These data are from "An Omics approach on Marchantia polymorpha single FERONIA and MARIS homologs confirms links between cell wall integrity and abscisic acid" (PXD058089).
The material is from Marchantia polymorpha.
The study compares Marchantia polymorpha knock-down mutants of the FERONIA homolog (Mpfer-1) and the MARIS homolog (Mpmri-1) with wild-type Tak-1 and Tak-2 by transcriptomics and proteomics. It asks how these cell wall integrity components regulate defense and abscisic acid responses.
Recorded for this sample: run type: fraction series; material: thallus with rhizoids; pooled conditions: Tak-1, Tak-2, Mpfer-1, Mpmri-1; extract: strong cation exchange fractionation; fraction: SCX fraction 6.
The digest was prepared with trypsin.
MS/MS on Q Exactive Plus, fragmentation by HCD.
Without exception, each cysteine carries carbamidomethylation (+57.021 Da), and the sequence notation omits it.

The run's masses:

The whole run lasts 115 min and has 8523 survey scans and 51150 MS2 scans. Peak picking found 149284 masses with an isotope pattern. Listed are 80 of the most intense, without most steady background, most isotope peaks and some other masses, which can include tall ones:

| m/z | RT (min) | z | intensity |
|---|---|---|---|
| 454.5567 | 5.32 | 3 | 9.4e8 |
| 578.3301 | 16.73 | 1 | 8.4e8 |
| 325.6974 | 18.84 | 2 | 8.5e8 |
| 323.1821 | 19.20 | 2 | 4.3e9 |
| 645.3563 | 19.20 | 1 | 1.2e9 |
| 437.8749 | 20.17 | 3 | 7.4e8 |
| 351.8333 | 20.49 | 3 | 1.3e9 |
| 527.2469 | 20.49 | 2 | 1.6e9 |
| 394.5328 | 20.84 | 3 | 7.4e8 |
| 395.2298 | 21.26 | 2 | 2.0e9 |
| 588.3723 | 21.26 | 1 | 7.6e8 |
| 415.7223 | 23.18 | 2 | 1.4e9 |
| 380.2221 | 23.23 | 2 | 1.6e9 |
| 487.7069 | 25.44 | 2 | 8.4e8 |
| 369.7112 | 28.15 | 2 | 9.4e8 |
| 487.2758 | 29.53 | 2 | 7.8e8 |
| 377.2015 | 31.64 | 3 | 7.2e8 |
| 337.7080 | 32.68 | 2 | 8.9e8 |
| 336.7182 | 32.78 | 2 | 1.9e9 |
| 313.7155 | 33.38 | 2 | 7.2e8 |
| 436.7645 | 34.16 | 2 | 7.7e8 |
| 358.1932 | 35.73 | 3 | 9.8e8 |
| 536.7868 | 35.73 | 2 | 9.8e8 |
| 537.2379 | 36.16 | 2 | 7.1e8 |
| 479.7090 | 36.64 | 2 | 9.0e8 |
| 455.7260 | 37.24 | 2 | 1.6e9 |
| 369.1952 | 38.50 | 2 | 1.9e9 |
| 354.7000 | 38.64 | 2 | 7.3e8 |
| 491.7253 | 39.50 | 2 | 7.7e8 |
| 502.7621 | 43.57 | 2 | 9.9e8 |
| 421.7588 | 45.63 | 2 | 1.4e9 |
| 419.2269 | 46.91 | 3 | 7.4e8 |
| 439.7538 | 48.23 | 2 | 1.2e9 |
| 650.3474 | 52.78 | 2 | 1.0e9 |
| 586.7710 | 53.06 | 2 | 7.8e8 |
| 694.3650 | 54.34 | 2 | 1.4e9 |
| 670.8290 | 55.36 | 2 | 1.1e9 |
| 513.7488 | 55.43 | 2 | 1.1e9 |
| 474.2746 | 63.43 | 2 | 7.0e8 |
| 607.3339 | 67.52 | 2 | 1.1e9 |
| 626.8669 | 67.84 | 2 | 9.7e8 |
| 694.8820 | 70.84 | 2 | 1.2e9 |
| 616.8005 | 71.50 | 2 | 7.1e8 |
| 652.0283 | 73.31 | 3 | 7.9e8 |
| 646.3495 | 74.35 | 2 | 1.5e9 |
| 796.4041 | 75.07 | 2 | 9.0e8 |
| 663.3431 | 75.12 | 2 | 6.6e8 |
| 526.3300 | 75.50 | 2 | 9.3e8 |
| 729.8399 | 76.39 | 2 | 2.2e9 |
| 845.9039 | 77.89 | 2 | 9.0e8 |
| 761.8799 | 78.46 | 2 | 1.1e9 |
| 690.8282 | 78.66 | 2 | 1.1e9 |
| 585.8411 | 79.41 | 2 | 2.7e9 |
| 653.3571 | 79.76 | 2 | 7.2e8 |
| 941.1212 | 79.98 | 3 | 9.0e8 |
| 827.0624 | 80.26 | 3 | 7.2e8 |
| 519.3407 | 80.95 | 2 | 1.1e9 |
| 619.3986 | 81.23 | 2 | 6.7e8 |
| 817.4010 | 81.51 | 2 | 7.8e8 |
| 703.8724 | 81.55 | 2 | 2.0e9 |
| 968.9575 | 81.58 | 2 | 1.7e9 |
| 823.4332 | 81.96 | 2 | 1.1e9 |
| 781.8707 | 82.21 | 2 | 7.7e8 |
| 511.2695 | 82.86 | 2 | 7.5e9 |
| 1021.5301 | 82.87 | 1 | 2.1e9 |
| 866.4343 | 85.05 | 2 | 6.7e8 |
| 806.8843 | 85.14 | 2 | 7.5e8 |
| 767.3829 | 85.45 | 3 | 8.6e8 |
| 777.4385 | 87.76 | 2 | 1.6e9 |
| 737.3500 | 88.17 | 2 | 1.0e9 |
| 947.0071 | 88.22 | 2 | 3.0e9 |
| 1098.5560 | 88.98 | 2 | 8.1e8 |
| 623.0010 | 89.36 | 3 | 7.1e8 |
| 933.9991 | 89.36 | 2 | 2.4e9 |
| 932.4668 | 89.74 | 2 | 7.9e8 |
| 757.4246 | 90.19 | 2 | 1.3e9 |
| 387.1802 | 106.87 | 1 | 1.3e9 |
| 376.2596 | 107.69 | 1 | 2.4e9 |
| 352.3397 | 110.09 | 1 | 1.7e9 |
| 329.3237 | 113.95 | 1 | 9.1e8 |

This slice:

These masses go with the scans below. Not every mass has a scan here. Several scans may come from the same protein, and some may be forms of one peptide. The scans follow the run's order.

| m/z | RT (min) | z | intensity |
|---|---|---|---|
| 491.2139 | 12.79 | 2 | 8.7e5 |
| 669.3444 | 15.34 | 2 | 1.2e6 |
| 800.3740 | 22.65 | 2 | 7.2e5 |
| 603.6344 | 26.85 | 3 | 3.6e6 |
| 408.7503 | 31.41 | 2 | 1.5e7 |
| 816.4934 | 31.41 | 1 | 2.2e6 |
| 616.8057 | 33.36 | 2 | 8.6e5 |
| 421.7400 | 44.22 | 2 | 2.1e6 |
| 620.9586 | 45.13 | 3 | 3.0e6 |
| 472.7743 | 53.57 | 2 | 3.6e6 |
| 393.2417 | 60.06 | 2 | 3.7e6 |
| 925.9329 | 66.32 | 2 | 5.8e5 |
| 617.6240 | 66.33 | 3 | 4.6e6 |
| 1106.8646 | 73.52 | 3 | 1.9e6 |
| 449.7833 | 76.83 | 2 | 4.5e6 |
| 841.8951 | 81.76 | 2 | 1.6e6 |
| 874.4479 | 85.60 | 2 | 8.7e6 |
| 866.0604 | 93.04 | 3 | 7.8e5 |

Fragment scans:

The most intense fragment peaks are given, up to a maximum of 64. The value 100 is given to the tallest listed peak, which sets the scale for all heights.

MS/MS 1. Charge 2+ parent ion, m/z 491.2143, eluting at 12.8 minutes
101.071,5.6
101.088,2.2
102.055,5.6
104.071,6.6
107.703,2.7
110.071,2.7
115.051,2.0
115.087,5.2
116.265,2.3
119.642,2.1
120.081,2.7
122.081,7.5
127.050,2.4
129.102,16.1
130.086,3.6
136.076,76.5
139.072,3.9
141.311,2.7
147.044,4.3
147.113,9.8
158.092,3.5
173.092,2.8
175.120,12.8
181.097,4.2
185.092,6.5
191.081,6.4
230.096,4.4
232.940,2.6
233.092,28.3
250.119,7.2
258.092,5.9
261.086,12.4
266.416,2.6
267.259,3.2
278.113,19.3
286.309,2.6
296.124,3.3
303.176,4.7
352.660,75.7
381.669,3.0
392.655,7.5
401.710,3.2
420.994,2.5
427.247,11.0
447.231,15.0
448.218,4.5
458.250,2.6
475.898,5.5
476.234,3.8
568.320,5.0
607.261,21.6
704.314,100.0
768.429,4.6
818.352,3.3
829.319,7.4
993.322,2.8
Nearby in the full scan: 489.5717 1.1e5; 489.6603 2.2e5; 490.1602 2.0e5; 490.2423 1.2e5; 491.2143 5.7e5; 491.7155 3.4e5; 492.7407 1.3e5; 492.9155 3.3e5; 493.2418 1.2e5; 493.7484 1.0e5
Candidate sequences:
  YNPCGQSR (prob. 0.99)
Annotation:
101.071  imm Q
136.076  imm Y
158.092  y1-NH3
175.120  y1
230.096  PC-CO internal
250.119  a2
258.092  PC internal
261.086  b2-NH3
278.113  b2
352.660  y6 2+
447.231  y4
607.261  y5
704.314  y6
818.352  y7

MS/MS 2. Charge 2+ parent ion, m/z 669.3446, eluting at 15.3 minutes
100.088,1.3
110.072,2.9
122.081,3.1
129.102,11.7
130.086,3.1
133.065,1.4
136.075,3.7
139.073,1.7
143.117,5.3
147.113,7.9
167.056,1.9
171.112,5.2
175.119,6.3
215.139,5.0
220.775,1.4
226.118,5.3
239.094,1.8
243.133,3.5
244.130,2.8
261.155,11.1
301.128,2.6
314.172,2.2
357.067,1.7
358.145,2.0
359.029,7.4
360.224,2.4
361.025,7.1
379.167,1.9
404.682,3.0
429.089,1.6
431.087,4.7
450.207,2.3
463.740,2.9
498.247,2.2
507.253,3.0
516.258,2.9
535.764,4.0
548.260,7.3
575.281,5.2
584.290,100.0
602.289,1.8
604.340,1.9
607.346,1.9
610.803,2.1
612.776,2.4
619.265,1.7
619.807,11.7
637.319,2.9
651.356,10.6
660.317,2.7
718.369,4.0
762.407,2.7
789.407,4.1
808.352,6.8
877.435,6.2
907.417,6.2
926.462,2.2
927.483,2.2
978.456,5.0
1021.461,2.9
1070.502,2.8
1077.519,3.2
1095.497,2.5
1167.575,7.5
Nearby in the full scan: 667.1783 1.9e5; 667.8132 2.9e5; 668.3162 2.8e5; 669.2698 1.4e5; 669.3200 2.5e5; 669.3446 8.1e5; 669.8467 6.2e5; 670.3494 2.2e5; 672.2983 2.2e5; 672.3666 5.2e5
Candidate sequences:
  VAPGSHASEAAVNK (prob. 0.99)
Annotation:
110.072  imm H
129.102  y1-H2O
130.086  y1-NH3
143.117  a2
147.113  y1
171.112  b2
226.118  APG internal
244.130  y2-NH3
261.155  y2
360.224  y3
450.207  PGSHA internal
463.740  y9 2+
498.247  y10-H2O 2+
507.253  y10 2+
535.764  y11 2+
575.281  y12-H2O 2+
584.290  y12 2+
610.803  y13-H2O 2+
619.807  y13 2+
718.369  y7
789.407  y8
907.417  b10
926.462  y9
978.456  b11
1070.502  y11
1077.519  b12
1167.575  y12
Apparently also in the isolation window: LEAM[+15.9949]DSATAEKR/2 at m/z 669.32, with y1 175.119, b2 243.133, b3 314.172, y5 604.340, y7 762.407, y8 877.435

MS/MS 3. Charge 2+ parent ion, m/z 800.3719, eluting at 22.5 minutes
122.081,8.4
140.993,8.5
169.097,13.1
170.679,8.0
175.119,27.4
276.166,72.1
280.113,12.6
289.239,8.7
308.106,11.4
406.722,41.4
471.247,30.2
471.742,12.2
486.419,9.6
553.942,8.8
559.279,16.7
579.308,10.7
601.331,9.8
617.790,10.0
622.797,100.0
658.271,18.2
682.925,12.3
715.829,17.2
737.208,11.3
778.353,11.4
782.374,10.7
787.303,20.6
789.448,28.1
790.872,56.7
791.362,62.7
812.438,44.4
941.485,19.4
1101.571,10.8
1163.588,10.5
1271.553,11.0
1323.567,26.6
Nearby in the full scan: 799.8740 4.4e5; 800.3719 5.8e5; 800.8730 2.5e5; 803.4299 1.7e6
Candidate sequences:
  APADSTDEPRGPETR at M+1 (prob. 0.99)
Annotation:
169.097  b2
175.119  y1
276.166  y2
406.722  y7 2+
471.247  y8 2+
559.279  y5
622.797  y11 2+
658.271  b7
715.829  y13 2+
787.303  b8
790.872  precursor-H2O 2+
791.362  precursor-NH3 2+
812.438  y7
941.485  y8
1323.567  b13

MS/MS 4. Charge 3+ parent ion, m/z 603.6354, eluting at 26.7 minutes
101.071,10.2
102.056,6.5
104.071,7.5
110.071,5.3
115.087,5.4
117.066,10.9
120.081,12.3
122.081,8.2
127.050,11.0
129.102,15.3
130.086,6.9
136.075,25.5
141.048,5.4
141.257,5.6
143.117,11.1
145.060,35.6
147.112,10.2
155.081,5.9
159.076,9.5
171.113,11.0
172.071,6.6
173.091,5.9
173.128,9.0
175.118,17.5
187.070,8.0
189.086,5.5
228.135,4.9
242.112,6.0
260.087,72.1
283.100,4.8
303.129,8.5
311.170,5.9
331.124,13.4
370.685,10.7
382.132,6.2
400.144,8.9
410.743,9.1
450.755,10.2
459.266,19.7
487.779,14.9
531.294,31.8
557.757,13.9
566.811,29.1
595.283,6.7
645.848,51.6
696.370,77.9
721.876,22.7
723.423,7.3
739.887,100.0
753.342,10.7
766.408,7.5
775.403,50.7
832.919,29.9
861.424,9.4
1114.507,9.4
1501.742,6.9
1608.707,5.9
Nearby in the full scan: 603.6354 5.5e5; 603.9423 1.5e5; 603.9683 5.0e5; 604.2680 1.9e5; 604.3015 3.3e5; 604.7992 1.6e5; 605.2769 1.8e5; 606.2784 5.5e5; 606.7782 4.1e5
Candidate sequences:
  SGDASTSAASGPPPPTRPR (prob. 0.99)
Annotation:
117.066  a2
127.050  b2-H2O
145.060  b2
155.081  GP internal
159.076  AS internal
175.118  y1
187.070  DA internal
189.086  ST internal
242.112  SGP internal
260.087  b3
303.129  a4
331.124  b4
400.144  b5-H2O
410.743  y7 2+
450.755  y8-NH3 2+
459.266  y8 2+
487.779  y9 2+
531.294  y10 2+
566.811  y11 2+
645.848  y13 2+
696.370  y14 2+
723.423  y6
739.887  y15 2+
775.403  y16 2+
832.919  y17 2+
861.424  y18 2+

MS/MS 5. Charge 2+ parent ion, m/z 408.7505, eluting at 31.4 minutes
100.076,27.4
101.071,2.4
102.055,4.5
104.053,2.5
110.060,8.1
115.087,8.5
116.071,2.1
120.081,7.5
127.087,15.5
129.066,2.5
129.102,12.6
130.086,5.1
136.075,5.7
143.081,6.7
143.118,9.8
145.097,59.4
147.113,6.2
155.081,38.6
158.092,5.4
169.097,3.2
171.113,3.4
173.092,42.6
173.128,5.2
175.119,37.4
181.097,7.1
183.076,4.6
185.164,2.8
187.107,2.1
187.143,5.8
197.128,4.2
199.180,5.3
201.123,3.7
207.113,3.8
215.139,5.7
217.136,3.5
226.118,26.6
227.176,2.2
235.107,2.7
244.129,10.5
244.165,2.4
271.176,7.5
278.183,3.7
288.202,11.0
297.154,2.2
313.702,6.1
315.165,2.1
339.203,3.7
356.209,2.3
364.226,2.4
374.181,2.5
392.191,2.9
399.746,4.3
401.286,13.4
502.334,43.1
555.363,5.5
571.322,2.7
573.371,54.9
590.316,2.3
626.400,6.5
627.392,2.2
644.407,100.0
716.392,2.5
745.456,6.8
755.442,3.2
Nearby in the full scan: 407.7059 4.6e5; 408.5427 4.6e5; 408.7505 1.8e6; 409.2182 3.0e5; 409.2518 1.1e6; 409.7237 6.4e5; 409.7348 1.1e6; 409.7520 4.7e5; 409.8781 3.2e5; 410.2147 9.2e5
Candidate sequences:
  ATAATIIR (prob. 0.99)
Annotation:
115.087  AA-CO internal
143.081  AA internal
145.097  a2
155.081  b2-H2O
158.092  y1-NH3
173.092  b2
175.119  y1
187.143  TI-CO internal
197.128  TI-H2O internal
199.180  II-CO internal
215.139  TI internal
226.118  b3-H2O
227.176  II internal
244.129  b3
271.176  y2-NH3
278.183  y5-H2O 2+
288.202  y2
297.154  b4-H2O
313.702  y6-H2O 2+
315.165  b4
364.226  y7-H2O 2+
399.746  precursor-H2O 2+
401.286  y3
502.334  y4
555.363  y5-H2O
573.371  y5
626.400  y6-H2O
644.407  y6
745.456  y7

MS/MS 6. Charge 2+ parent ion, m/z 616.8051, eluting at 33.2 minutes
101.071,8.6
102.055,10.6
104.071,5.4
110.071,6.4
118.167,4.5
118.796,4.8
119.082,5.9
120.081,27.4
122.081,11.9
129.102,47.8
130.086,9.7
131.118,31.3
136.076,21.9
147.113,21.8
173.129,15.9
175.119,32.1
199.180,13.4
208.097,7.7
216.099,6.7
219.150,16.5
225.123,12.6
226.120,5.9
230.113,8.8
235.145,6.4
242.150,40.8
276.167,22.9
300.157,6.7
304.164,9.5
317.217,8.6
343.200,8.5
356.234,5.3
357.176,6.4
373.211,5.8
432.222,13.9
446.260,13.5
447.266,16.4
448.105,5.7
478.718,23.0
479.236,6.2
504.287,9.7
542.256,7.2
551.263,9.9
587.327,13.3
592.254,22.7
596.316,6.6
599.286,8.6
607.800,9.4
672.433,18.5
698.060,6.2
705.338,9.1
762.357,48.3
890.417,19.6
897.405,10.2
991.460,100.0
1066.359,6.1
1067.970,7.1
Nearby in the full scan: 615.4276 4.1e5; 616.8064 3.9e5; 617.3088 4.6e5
Candidate sequences:
  LQTQGICGAER (prob. 0.99)
Annotation:
101.071  imm Q
102.055  imm E
175.119  y1
225.123  b2-NH3
242.150  b2
304.164  y2
343.200  b3
432.222  y4
551.263  y10-H2O 2+
592.254  y5
607.800  precursor-H2O 2+
705.338  y6
762.357  y7
890.417  y8
991.460  y9

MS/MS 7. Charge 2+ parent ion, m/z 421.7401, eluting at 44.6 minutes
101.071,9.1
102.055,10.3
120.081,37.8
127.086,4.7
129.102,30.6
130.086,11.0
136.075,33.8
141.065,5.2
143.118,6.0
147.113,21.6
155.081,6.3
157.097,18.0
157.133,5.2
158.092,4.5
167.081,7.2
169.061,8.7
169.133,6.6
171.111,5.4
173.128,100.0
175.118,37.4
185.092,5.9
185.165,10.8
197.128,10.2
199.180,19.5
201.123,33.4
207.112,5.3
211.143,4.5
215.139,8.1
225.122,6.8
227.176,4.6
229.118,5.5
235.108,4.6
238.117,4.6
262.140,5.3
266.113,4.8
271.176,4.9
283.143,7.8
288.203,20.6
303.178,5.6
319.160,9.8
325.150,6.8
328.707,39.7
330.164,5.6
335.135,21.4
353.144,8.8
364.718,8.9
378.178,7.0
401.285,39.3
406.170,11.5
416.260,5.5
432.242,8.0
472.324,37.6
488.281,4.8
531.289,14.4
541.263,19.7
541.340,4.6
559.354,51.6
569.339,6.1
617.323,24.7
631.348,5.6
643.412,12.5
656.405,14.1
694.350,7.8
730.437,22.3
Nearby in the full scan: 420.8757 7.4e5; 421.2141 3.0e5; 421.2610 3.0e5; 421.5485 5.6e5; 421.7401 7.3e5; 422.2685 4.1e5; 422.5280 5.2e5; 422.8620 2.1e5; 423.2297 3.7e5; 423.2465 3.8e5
Candidate sequences:
  EGPSALLR (prob. 0.98)
Annotation:
102.055  a1
158.092  y1-NH3
169.061  b2-H2O
175.118  y1
266.113  b3-H2O
271.176  y2-NH3
288.203  y2
328.707  y6 2+
353.144  b4-H2O
401.285  y3
472.324  y4
541.340  y5-H2O
559.354  y5
656.405  y6

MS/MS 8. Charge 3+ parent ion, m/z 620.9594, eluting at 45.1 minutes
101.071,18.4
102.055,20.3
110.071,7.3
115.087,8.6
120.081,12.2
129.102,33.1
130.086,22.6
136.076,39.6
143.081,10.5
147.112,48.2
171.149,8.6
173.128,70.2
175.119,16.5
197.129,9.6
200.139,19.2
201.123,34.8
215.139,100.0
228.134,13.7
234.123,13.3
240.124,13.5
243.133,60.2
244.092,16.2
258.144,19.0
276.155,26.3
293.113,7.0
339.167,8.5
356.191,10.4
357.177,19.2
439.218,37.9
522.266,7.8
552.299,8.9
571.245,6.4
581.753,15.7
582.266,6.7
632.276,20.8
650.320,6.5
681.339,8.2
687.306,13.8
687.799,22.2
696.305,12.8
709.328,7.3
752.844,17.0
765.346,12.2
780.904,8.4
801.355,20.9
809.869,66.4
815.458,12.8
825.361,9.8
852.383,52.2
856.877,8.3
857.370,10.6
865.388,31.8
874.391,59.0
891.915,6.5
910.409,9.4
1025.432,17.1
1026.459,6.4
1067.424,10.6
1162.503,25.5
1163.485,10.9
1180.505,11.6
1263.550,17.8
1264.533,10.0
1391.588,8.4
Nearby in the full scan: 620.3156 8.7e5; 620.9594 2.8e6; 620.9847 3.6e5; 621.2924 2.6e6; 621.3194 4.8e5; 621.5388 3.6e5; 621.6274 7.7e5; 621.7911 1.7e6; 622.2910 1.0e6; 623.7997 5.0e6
Candidate sequences: no peptide assigned

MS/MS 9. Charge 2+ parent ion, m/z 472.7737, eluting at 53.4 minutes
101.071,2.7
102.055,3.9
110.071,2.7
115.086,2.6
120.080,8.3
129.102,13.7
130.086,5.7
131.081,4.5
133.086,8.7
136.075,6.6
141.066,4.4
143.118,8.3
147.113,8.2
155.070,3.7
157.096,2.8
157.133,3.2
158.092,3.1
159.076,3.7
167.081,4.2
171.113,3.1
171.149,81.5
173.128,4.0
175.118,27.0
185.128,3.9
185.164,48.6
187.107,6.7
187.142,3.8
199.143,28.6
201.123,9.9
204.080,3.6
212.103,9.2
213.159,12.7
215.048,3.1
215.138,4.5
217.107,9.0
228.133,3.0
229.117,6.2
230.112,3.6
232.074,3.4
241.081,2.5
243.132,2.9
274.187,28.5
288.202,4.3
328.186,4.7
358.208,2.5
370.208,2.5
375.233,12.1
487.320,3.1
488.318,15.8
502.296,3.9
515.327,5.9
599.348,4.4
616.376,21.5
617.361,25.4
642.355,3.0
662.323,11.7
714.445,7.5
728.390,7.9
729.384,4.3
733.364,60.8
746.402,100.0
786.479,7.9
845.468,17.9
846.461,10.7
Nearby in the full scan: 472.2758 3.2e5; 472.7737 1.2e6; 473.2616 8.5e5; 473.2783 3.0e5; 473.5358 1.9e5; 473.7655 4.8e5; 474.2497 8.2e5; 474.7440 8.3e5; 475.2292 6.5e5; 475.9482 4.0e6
Candidate sequences:
  VVEELSLR (prob. 0.99)
Annotation:
102.055  imm E
158.092  y1-NH3
171.149  a2
173.128  LS-CO internal
175.118  y1
199.143  b2
201.123  LS internal
215.138  EL-CO internal
229.117  VE internal
243.132  EL internal
288.202  y2
328.186  b3
358.208  y3-NH3
375.233  y3
488.318  y4
599.348  y5-H2O
617.361  y5
728.390  y6-H2O
746.402  y6
845.468  y7

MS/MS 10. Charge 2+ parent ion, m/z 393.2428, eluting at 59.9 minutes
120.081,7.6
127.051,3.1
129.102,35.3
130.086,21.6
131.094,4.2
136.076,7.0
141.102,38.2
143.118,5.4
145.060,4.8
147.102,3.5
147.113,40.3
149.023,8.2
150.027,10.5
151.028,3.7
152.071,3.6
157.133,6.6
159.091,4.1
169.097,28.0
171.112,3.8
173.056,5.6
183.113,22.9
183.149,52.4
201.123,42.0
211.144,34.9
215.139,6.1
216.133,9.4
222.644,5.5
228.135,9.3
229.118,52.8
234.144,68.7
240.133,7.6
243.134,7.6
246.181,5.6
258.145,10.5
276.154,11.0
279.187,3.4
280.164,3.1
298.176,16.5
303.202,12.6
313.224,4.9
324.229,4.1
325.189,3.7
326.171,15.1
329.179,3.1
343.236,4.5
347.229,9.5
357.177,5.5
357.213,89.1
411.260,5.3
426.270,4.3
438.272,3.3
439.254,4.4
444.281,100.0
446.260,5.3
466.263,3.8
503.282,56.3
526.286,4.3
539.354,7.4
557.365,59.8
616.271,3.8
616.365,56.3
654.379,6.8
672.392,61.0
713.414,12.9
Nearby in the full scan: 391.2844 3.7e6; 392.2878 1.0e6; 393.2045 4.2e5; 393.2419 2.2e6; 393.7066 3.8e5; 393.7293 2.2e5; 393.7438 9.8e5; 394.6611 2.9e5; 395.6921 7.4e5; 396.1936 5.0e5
Candidate sequences:
  LDLPLSK (prob. 0.60)
  LDLPISK (prob. 0.35)
Annotation (first sequence):
129.102  y1-H2O
130.086  y1-NH3
147.113  y1
183.149  LP-CO internal
201.123  a2
211.144  LP internal
216.133  y2-H2O
222.644  y4 2+
229.118  b2
234.144  y2
279.187  y5 2+
280.164  PLS-H2O internal
298.176  PLS internal
324.229  LPL internal
326.171  DLP internal
347.229  y3
411.260  a4
426.270  y4-H2O
439.254  b4
444.281  y4
539.354  y5-H2O
557.365  y5
654.379  y6-H2O
672.392  y6

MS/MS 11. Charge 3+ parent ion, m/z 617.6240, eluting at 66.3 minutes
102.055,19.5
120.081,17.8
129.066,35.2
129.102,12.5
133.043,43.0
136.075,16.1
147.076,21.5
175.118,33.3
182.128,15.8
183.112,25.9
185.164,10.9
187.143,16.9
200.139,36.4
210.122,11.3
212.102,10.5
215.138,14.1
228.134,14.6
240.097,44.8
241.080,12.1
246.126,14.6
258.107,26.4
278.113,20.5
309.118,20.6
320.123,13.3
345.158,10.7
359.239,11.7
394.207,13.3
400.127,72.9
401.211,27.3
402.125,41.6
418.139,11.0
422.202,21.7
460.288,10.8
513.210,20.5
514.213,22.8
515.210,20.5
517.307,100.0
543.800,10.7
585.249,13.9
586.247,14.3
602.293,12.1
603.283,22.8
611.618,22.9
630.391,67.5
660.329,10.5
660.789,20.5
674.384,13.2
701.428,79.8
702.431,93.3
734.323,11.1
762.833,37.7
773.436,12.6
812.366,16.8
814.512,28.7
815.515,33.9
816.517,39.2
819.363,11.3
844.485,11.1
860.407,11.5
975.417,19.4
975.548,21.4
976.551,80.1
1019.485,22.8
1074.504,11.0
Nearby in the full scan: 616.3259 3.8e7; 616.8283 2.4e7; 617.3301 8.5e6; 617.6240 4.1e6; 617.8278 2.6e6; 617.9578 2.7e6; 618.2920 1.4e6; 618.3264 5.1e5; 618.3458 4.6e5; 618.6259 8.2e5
Candidate sequences:
  QVVGFDMVDDESKPER (prob. 0.99)
Annotation:
102.055  imm E
120.081  imm F
175.118  y1
200.139  a2
210.122  b2-H2O
228.134  b2
401.211  y3
611.618  precursor-H2O 3+
660.789  y11 2+
734.323  y12 2+
762.833  y13 2+
812.366  y14 2+
860.407  y7
1074.504  y9
Apparently also in the isolation window: EQCLALGTALR/2 at m/z 616.33, with b2 258.107, y3 359.239, b3 418.139, y4 460.288, y5 517.307, y6 630.391, y7 701.428, y8 814.512

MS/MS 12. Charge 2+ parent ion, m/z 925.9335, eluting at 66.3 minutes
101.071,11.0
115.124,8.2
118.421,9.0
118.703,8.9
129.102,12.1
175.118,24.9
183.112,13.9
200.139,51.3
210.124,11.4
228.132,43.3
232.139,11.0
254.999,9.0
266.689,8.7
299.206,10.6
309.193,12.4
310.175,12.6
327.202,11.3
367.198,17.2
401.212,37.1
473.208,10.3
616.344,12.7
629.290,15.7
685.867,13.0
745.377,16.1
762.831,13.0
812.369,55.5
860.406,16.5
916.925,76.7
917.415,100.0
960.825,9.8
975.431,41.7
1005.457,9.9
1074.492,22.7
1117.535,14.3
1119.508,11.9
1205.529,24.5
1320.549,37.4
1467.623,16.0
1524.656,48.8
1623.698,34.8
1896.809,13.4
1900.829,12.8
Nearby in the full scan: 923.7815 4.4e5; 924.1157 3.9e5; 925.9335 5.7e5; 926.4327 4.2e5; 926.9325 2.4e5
The same neutral mass as scan 11, in a different charge state and at about the same time. The peaks in common include scan 11's b2, y1, y3, y7, y9, y13 2+ and y14 2+.
Candidate sequences:
  QVVGFDMVDDESKPER (prob. 0.99)
Annotation:
101.071  a1
175.118  y1
200.139  a2
210.124  b2-H2O
228.132  b2
299.206  a3
309.193  b3-H2O
310.175  b3-NH3
327.202  b3
367.198  b4-NH3
401.212  y3
616.344  y5
629.290  b6-NH3
745.377  y6
762.831  y13 2+
812.369  y14 2+
860.406  y7
916.925  precursor-H2O 2+
917.415  precursor-NH3 2+
975.431  y8
1074.492  y9
1205.529  y10
1320.549  y11
1467.623  y12
1524.656  y13

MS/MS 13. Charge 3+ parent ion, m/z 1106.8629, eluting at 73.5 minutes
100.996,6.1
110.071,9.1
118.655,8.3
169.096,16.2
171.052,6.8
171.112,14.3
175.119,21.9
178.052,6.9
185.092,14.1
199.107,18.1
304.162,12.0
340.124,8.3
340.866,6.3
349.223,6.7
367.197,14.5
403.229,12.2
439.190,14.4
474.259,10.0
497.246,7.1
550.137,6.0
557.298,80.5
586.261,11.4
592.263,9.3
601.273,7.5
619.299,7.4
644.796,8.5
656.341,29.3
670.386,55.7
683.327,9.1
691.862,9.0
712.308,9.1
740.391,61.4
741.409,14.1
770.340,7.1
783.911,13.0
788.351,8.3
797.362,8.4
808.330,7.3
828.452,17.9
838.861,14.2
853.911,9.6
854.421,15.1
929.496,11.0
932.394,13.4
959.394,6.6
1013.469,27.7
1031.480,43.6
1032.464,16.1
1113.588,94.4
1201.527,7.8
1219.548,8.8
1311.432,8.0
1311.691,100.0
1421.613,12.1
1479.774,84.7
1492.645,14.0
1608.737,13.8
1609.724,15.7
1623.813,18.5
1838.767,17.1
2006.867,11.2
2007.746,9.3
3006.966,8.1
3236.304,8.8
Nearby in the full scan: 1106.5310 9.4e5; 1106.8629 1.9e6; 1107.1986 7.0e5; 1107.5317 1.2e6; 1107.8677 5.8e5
Candidate sequences:
  HDSVFGSTTVSTSDATTGSPAPTPSTSAPVAVER at M+1 (prob. 0.99)
Annotation:
110.071  imm H
169.096  PA internal
171.112  VA internal
175.119  y1
185.092  SP internal
199.107  PT internal
304.162  y2
340.124  b3
367.197  PAPT internal
403.229  y3
439.190  b4
474.259  y4
557.298  y11 2+
586.261  b5
601.273  b12-H2O 2+
644.796  b13-H2O 2+
656.341  y13 2+
670.386  y6
691.862  y14 2+
712.308  b7-H2O
740.391  y15 2+
783.911  y16 2+
788.351  b16-H2O 2+
797.362  b16 2+
828.452  y8
838.861  b17-H2O 2+
854.421  y18-NH3 2+
929.496  y9
932.394  b9
1013.469  b10-H2O
1031.480  b10
1113.588  y11
1201.527  b12-H2O
1219.548  b12
1311.691  y13
1421.613  b14
1479.774  y15
1492.645  b15
1623.813  y17
2006.867  b21

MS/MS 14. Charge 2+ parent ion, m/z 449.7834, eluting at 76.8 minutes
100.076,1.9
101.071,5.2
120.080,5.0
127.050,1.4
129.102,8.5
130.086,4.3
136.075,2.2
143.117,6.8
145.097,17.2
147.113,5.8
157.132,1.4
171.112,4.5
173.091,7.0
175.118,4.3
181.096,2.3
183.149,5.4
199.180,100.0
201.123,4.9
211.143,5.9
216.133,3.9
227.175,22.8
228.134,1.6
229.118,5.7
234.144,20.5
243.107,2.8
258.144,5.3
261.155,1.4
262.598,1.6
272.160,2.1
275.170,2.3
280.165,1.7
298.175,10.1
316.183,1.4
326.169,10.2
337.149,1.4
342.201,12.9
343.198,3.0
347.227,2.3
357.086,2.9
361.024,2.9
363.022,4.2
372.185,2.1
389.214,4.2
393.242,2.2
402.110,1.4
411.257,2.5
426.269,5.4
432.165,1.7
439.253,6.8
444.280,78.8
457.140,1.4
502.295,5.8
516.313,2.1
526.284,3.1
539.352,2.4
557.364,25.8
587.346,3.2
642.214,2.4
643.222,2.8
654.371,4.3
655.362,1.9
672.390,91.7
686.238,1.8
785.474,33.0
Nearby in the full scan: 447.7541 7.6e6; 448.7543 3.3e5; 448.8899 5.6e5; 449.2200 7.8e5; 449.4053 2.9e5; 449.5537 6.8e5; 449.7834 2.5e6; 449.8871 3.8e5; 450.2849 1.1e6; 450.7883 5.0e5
Candidate sequences:
  LLDLPLSK (prob. 0.99)
Annotation:
129.102  y1-H2O
130.086  y1-NH3
147.113  y1
183.149  LP-CO internal
199.180  a2
201.123  LS internal
211.143  LP internal
216.133  y2-H2O
227.175  b2
229.118  LD internal
234.144  y2
280.165  PLS-H2O internal
298.175  PLS internal
326.169  DLP internal
342.201  b3
347.227  y3
393.242  y7 2+
411.257  LPLS internal
426.269  y4-H2O
439.253  LDLP internal
444.280  y4
539.352  y5-H2O
557.364  y5
655.362  y6-NH3
672.390  y6
785.474  y7

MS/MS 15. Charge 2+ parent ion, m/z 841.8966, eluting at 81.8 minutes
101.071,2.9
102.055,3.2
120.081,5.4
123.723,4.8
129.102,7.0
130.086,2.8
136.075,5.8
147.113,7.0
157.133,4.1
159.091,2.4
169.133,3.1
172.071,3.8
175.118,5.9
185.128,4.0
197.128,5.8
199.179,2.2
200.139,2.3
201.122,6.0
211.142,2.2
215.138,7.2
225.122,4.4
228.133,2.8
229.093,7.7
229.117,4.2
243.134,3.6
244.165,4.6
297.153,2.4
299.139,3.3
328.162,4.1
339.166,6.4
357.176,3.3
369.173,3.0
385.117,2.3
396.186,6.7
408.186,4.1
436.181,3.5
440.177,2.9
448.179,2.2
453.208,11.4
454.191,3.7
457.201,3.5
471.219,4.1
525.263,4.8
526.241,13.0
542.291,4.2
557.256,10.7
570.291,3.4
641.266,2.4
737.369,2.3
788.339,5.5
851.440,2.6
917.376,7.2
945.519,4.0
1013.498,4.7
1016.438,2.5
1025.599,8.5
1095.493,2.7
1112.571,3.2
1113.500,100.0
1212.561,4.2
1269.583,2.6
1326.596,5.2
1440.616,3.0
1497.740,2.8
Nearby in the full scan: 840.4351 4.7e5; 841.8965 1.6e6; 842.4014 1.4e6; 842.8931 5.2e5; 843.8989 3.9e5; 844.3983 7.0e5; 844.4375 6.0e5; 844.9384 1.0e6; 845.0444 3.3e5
Candidate sequences:
  ELNGGVPVEFDGYMR (prob. 0.99)
Annotation:
102.055  a1
120.081  imm F
136.075  imm Y
169.133  VP-CO internal
172.071  NG internal
175.118  y1
197.128  VP internal
200.139  LN-CO internal
201.122  VE-CO internal
215.138  a2
225.122  b2-H2O
228.133  LN internal
229.093  NGG internal
229.117  VE internal
243.134  b2
328.162  NGGV internal
339.166  b3-H2O
357.176  b3
396.186  b4-H2O
453.208  b5-H2O
454.191  b5-NH3
471.219  b5
526.241  y4
542.291  a6
557.256  y9 2+
570.291  b6
641.266  y5
788.339  y6
917.376  y7
1016.438  y8
1095.493  y9-H2O
1113.500  y9
1212.561  y10
1269.583  y11
1326.596  y12

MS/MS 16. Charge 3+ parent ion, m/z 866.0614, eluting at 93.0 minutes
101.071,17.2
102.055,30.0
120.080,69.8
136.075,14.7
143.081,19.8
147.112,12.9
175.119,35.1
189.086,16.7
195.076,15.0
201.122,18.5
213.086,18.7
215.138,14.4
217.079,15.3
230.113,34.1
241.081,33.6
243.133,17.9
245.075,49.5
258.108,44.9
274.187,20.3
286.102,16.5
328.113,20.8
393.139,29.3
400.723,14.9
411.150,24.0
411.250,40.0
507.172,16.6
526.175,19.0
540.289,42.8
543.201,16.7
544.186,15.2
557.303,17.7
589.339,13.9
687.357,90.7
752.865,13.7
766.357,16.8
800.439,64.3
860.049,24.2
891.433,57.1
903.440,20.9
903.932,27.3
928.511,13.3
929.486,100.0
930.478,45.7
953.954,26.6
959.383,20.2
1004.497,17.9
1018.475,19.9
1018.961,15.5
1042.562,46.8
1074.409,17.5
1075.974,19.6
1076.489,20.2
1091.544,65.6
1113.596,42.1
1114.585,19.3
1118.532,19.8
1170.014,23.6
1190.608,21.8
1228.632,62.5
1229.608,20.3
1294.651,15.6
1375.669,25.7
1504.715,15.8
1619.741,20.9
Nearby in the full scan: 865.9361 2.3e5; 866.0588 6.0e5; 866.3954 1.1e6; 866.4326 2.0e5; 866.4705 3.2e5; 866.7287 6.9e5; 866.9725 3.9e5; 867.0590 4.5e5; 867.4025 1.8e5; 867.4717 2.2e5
Candidate sequences:
  QESTDETSVDEFDALEIFEHVR (prob. 0.99)
Annotation:
101.071  a1
102.055  imm E
120.080  imm F
175.119  y1
189.086  ST internal
215.138  LE-CO internal
217.079  ES internal
230.113  a2
241.081  b2-NH3
243.133  LE internal
245.075  DE internal
258.108  b2
274.187  y2
328.113  b3-NH3
400.723  y6 2+
411.250  y3
507.172  DEFD internal
540.289  y4
543.201  b5-H2O
544.186  b5-NH3
557.303  y9 2+
687.357  y5
752.865  y12 2+
800.439  y6
860.049  precursor-H2O 3+
903.440  y15 2+
929.486  y7
953.954  y16 2+
959.383  b9-H2O
1018.475  y17 2+
1042.562  y8
1074.409  b10-H2O
1113.596  y9
1170.014  y20 2+
1228.632  y10
1504.715  y12
1619.741  y13

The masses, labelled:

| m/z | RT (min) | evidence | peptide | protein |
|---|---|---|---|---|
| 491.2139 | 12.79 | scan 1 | YNPCGQSR | AMP deaminase (A0AAF6BS72) |
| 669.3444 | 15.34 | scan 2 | VAPGSHASEAAVNK | MIP18 family-like domain-containing protein (A0AAF6BL25) |
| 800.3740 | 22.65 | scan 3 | APADSTDEPRGPETR at M+1 | HECT-type E3 ubiquitin transferase (A0A176W4J0) |
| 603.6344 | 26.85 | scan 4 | SGDASTSAASGPPPPTRPR | HECT-type E3 ubiquitin transferase (A0A176W4J0) |
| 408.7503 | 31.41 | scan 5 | ATAATIIR | AMP deaminase (A0AAF6BS72) |
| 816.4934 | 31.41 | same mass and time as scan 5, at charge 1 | ATAATIIR | AMP deaminase (A0AAF6BS72) |
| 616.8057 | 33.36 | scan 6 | LQTQGICGAER | Mitochondrial carrier protein (A0A176WNQ9) |
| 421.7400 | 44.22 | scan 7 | EGPSALLR | Mitochondrial carrier protein (A0A176WNQ9) |
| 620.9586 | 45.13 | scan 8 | unlabelled | - |
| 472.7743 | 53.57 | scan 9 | VVEELSLR | HECT-type E3 ubiquitin transferase (A0A176W4J0) |
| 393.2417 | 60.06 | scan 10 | LDLPLSK (I or L uncertain) | HECT-type E3 ubiquitin transferase (A0A176W4J0) |
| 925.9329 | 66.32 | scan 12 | QVVGFDMVDDESKPER | AMP deaminase (A0AAF6BS72) |
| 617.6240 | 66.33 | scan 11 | QVVGFDMVDDESKPER | AMP deaminase (A0AAF6BS72) |
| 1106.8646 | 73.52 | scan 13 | HDSVFGSTTVSTSDATTGSPAPTPSTSAPVAVER at M+1 | HECT-type E3 ubiquitin transferase (A0A176W4J0) |
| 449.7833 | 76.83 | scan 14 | LLDLPLSK | HECT-type E3 ubiquitin transferase (A0A176W4J0) |
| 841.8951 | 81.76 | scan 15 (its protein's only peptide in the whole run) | ELNGGVPVEFDGYMR | O-fucosyltransferase family protein (A0A176VP97) (rests on one peptide) |
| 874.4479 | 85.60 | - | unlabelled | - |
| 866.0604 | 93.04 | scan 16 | QESTDETSVDEFDALEIFEHVR | MIP18 family-like domain-containing protein (A0AAF6BL25) |

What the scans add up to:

- Scans 1, 5, 11 and 12: 3 peptides of AMP deaminase (Mp_6g15060, A0AAF6BS72). These scans cover residues 222-229, 498-505 and 624-639 of its 870 residues.
- Scans 2 and 16: 2 peptides of MIP18 family-like domain-containing protein (Mp_5g22270, A0AAF6BL25). These scans cover residues 22-43 and 113-126 of its 156 residues.
- Scans 3, 4, 9, 10, 13 and 14: 6 peptides of HECT-type E3 ubiquitin transferase (AXG93_3911s1340, A0A176W4J0). These scans cover residues 687-705, 995-1028, 1067-1081, 1687-1694 and 1744-1751 of its 1980 residues.
- Scans 6 and 7: 2 peptides of Mitochondrial carrier protein (AXG93_2891s1300, A0A176WNQ9). These scans cover residues 273-283 and 300-307 of its 343 residues.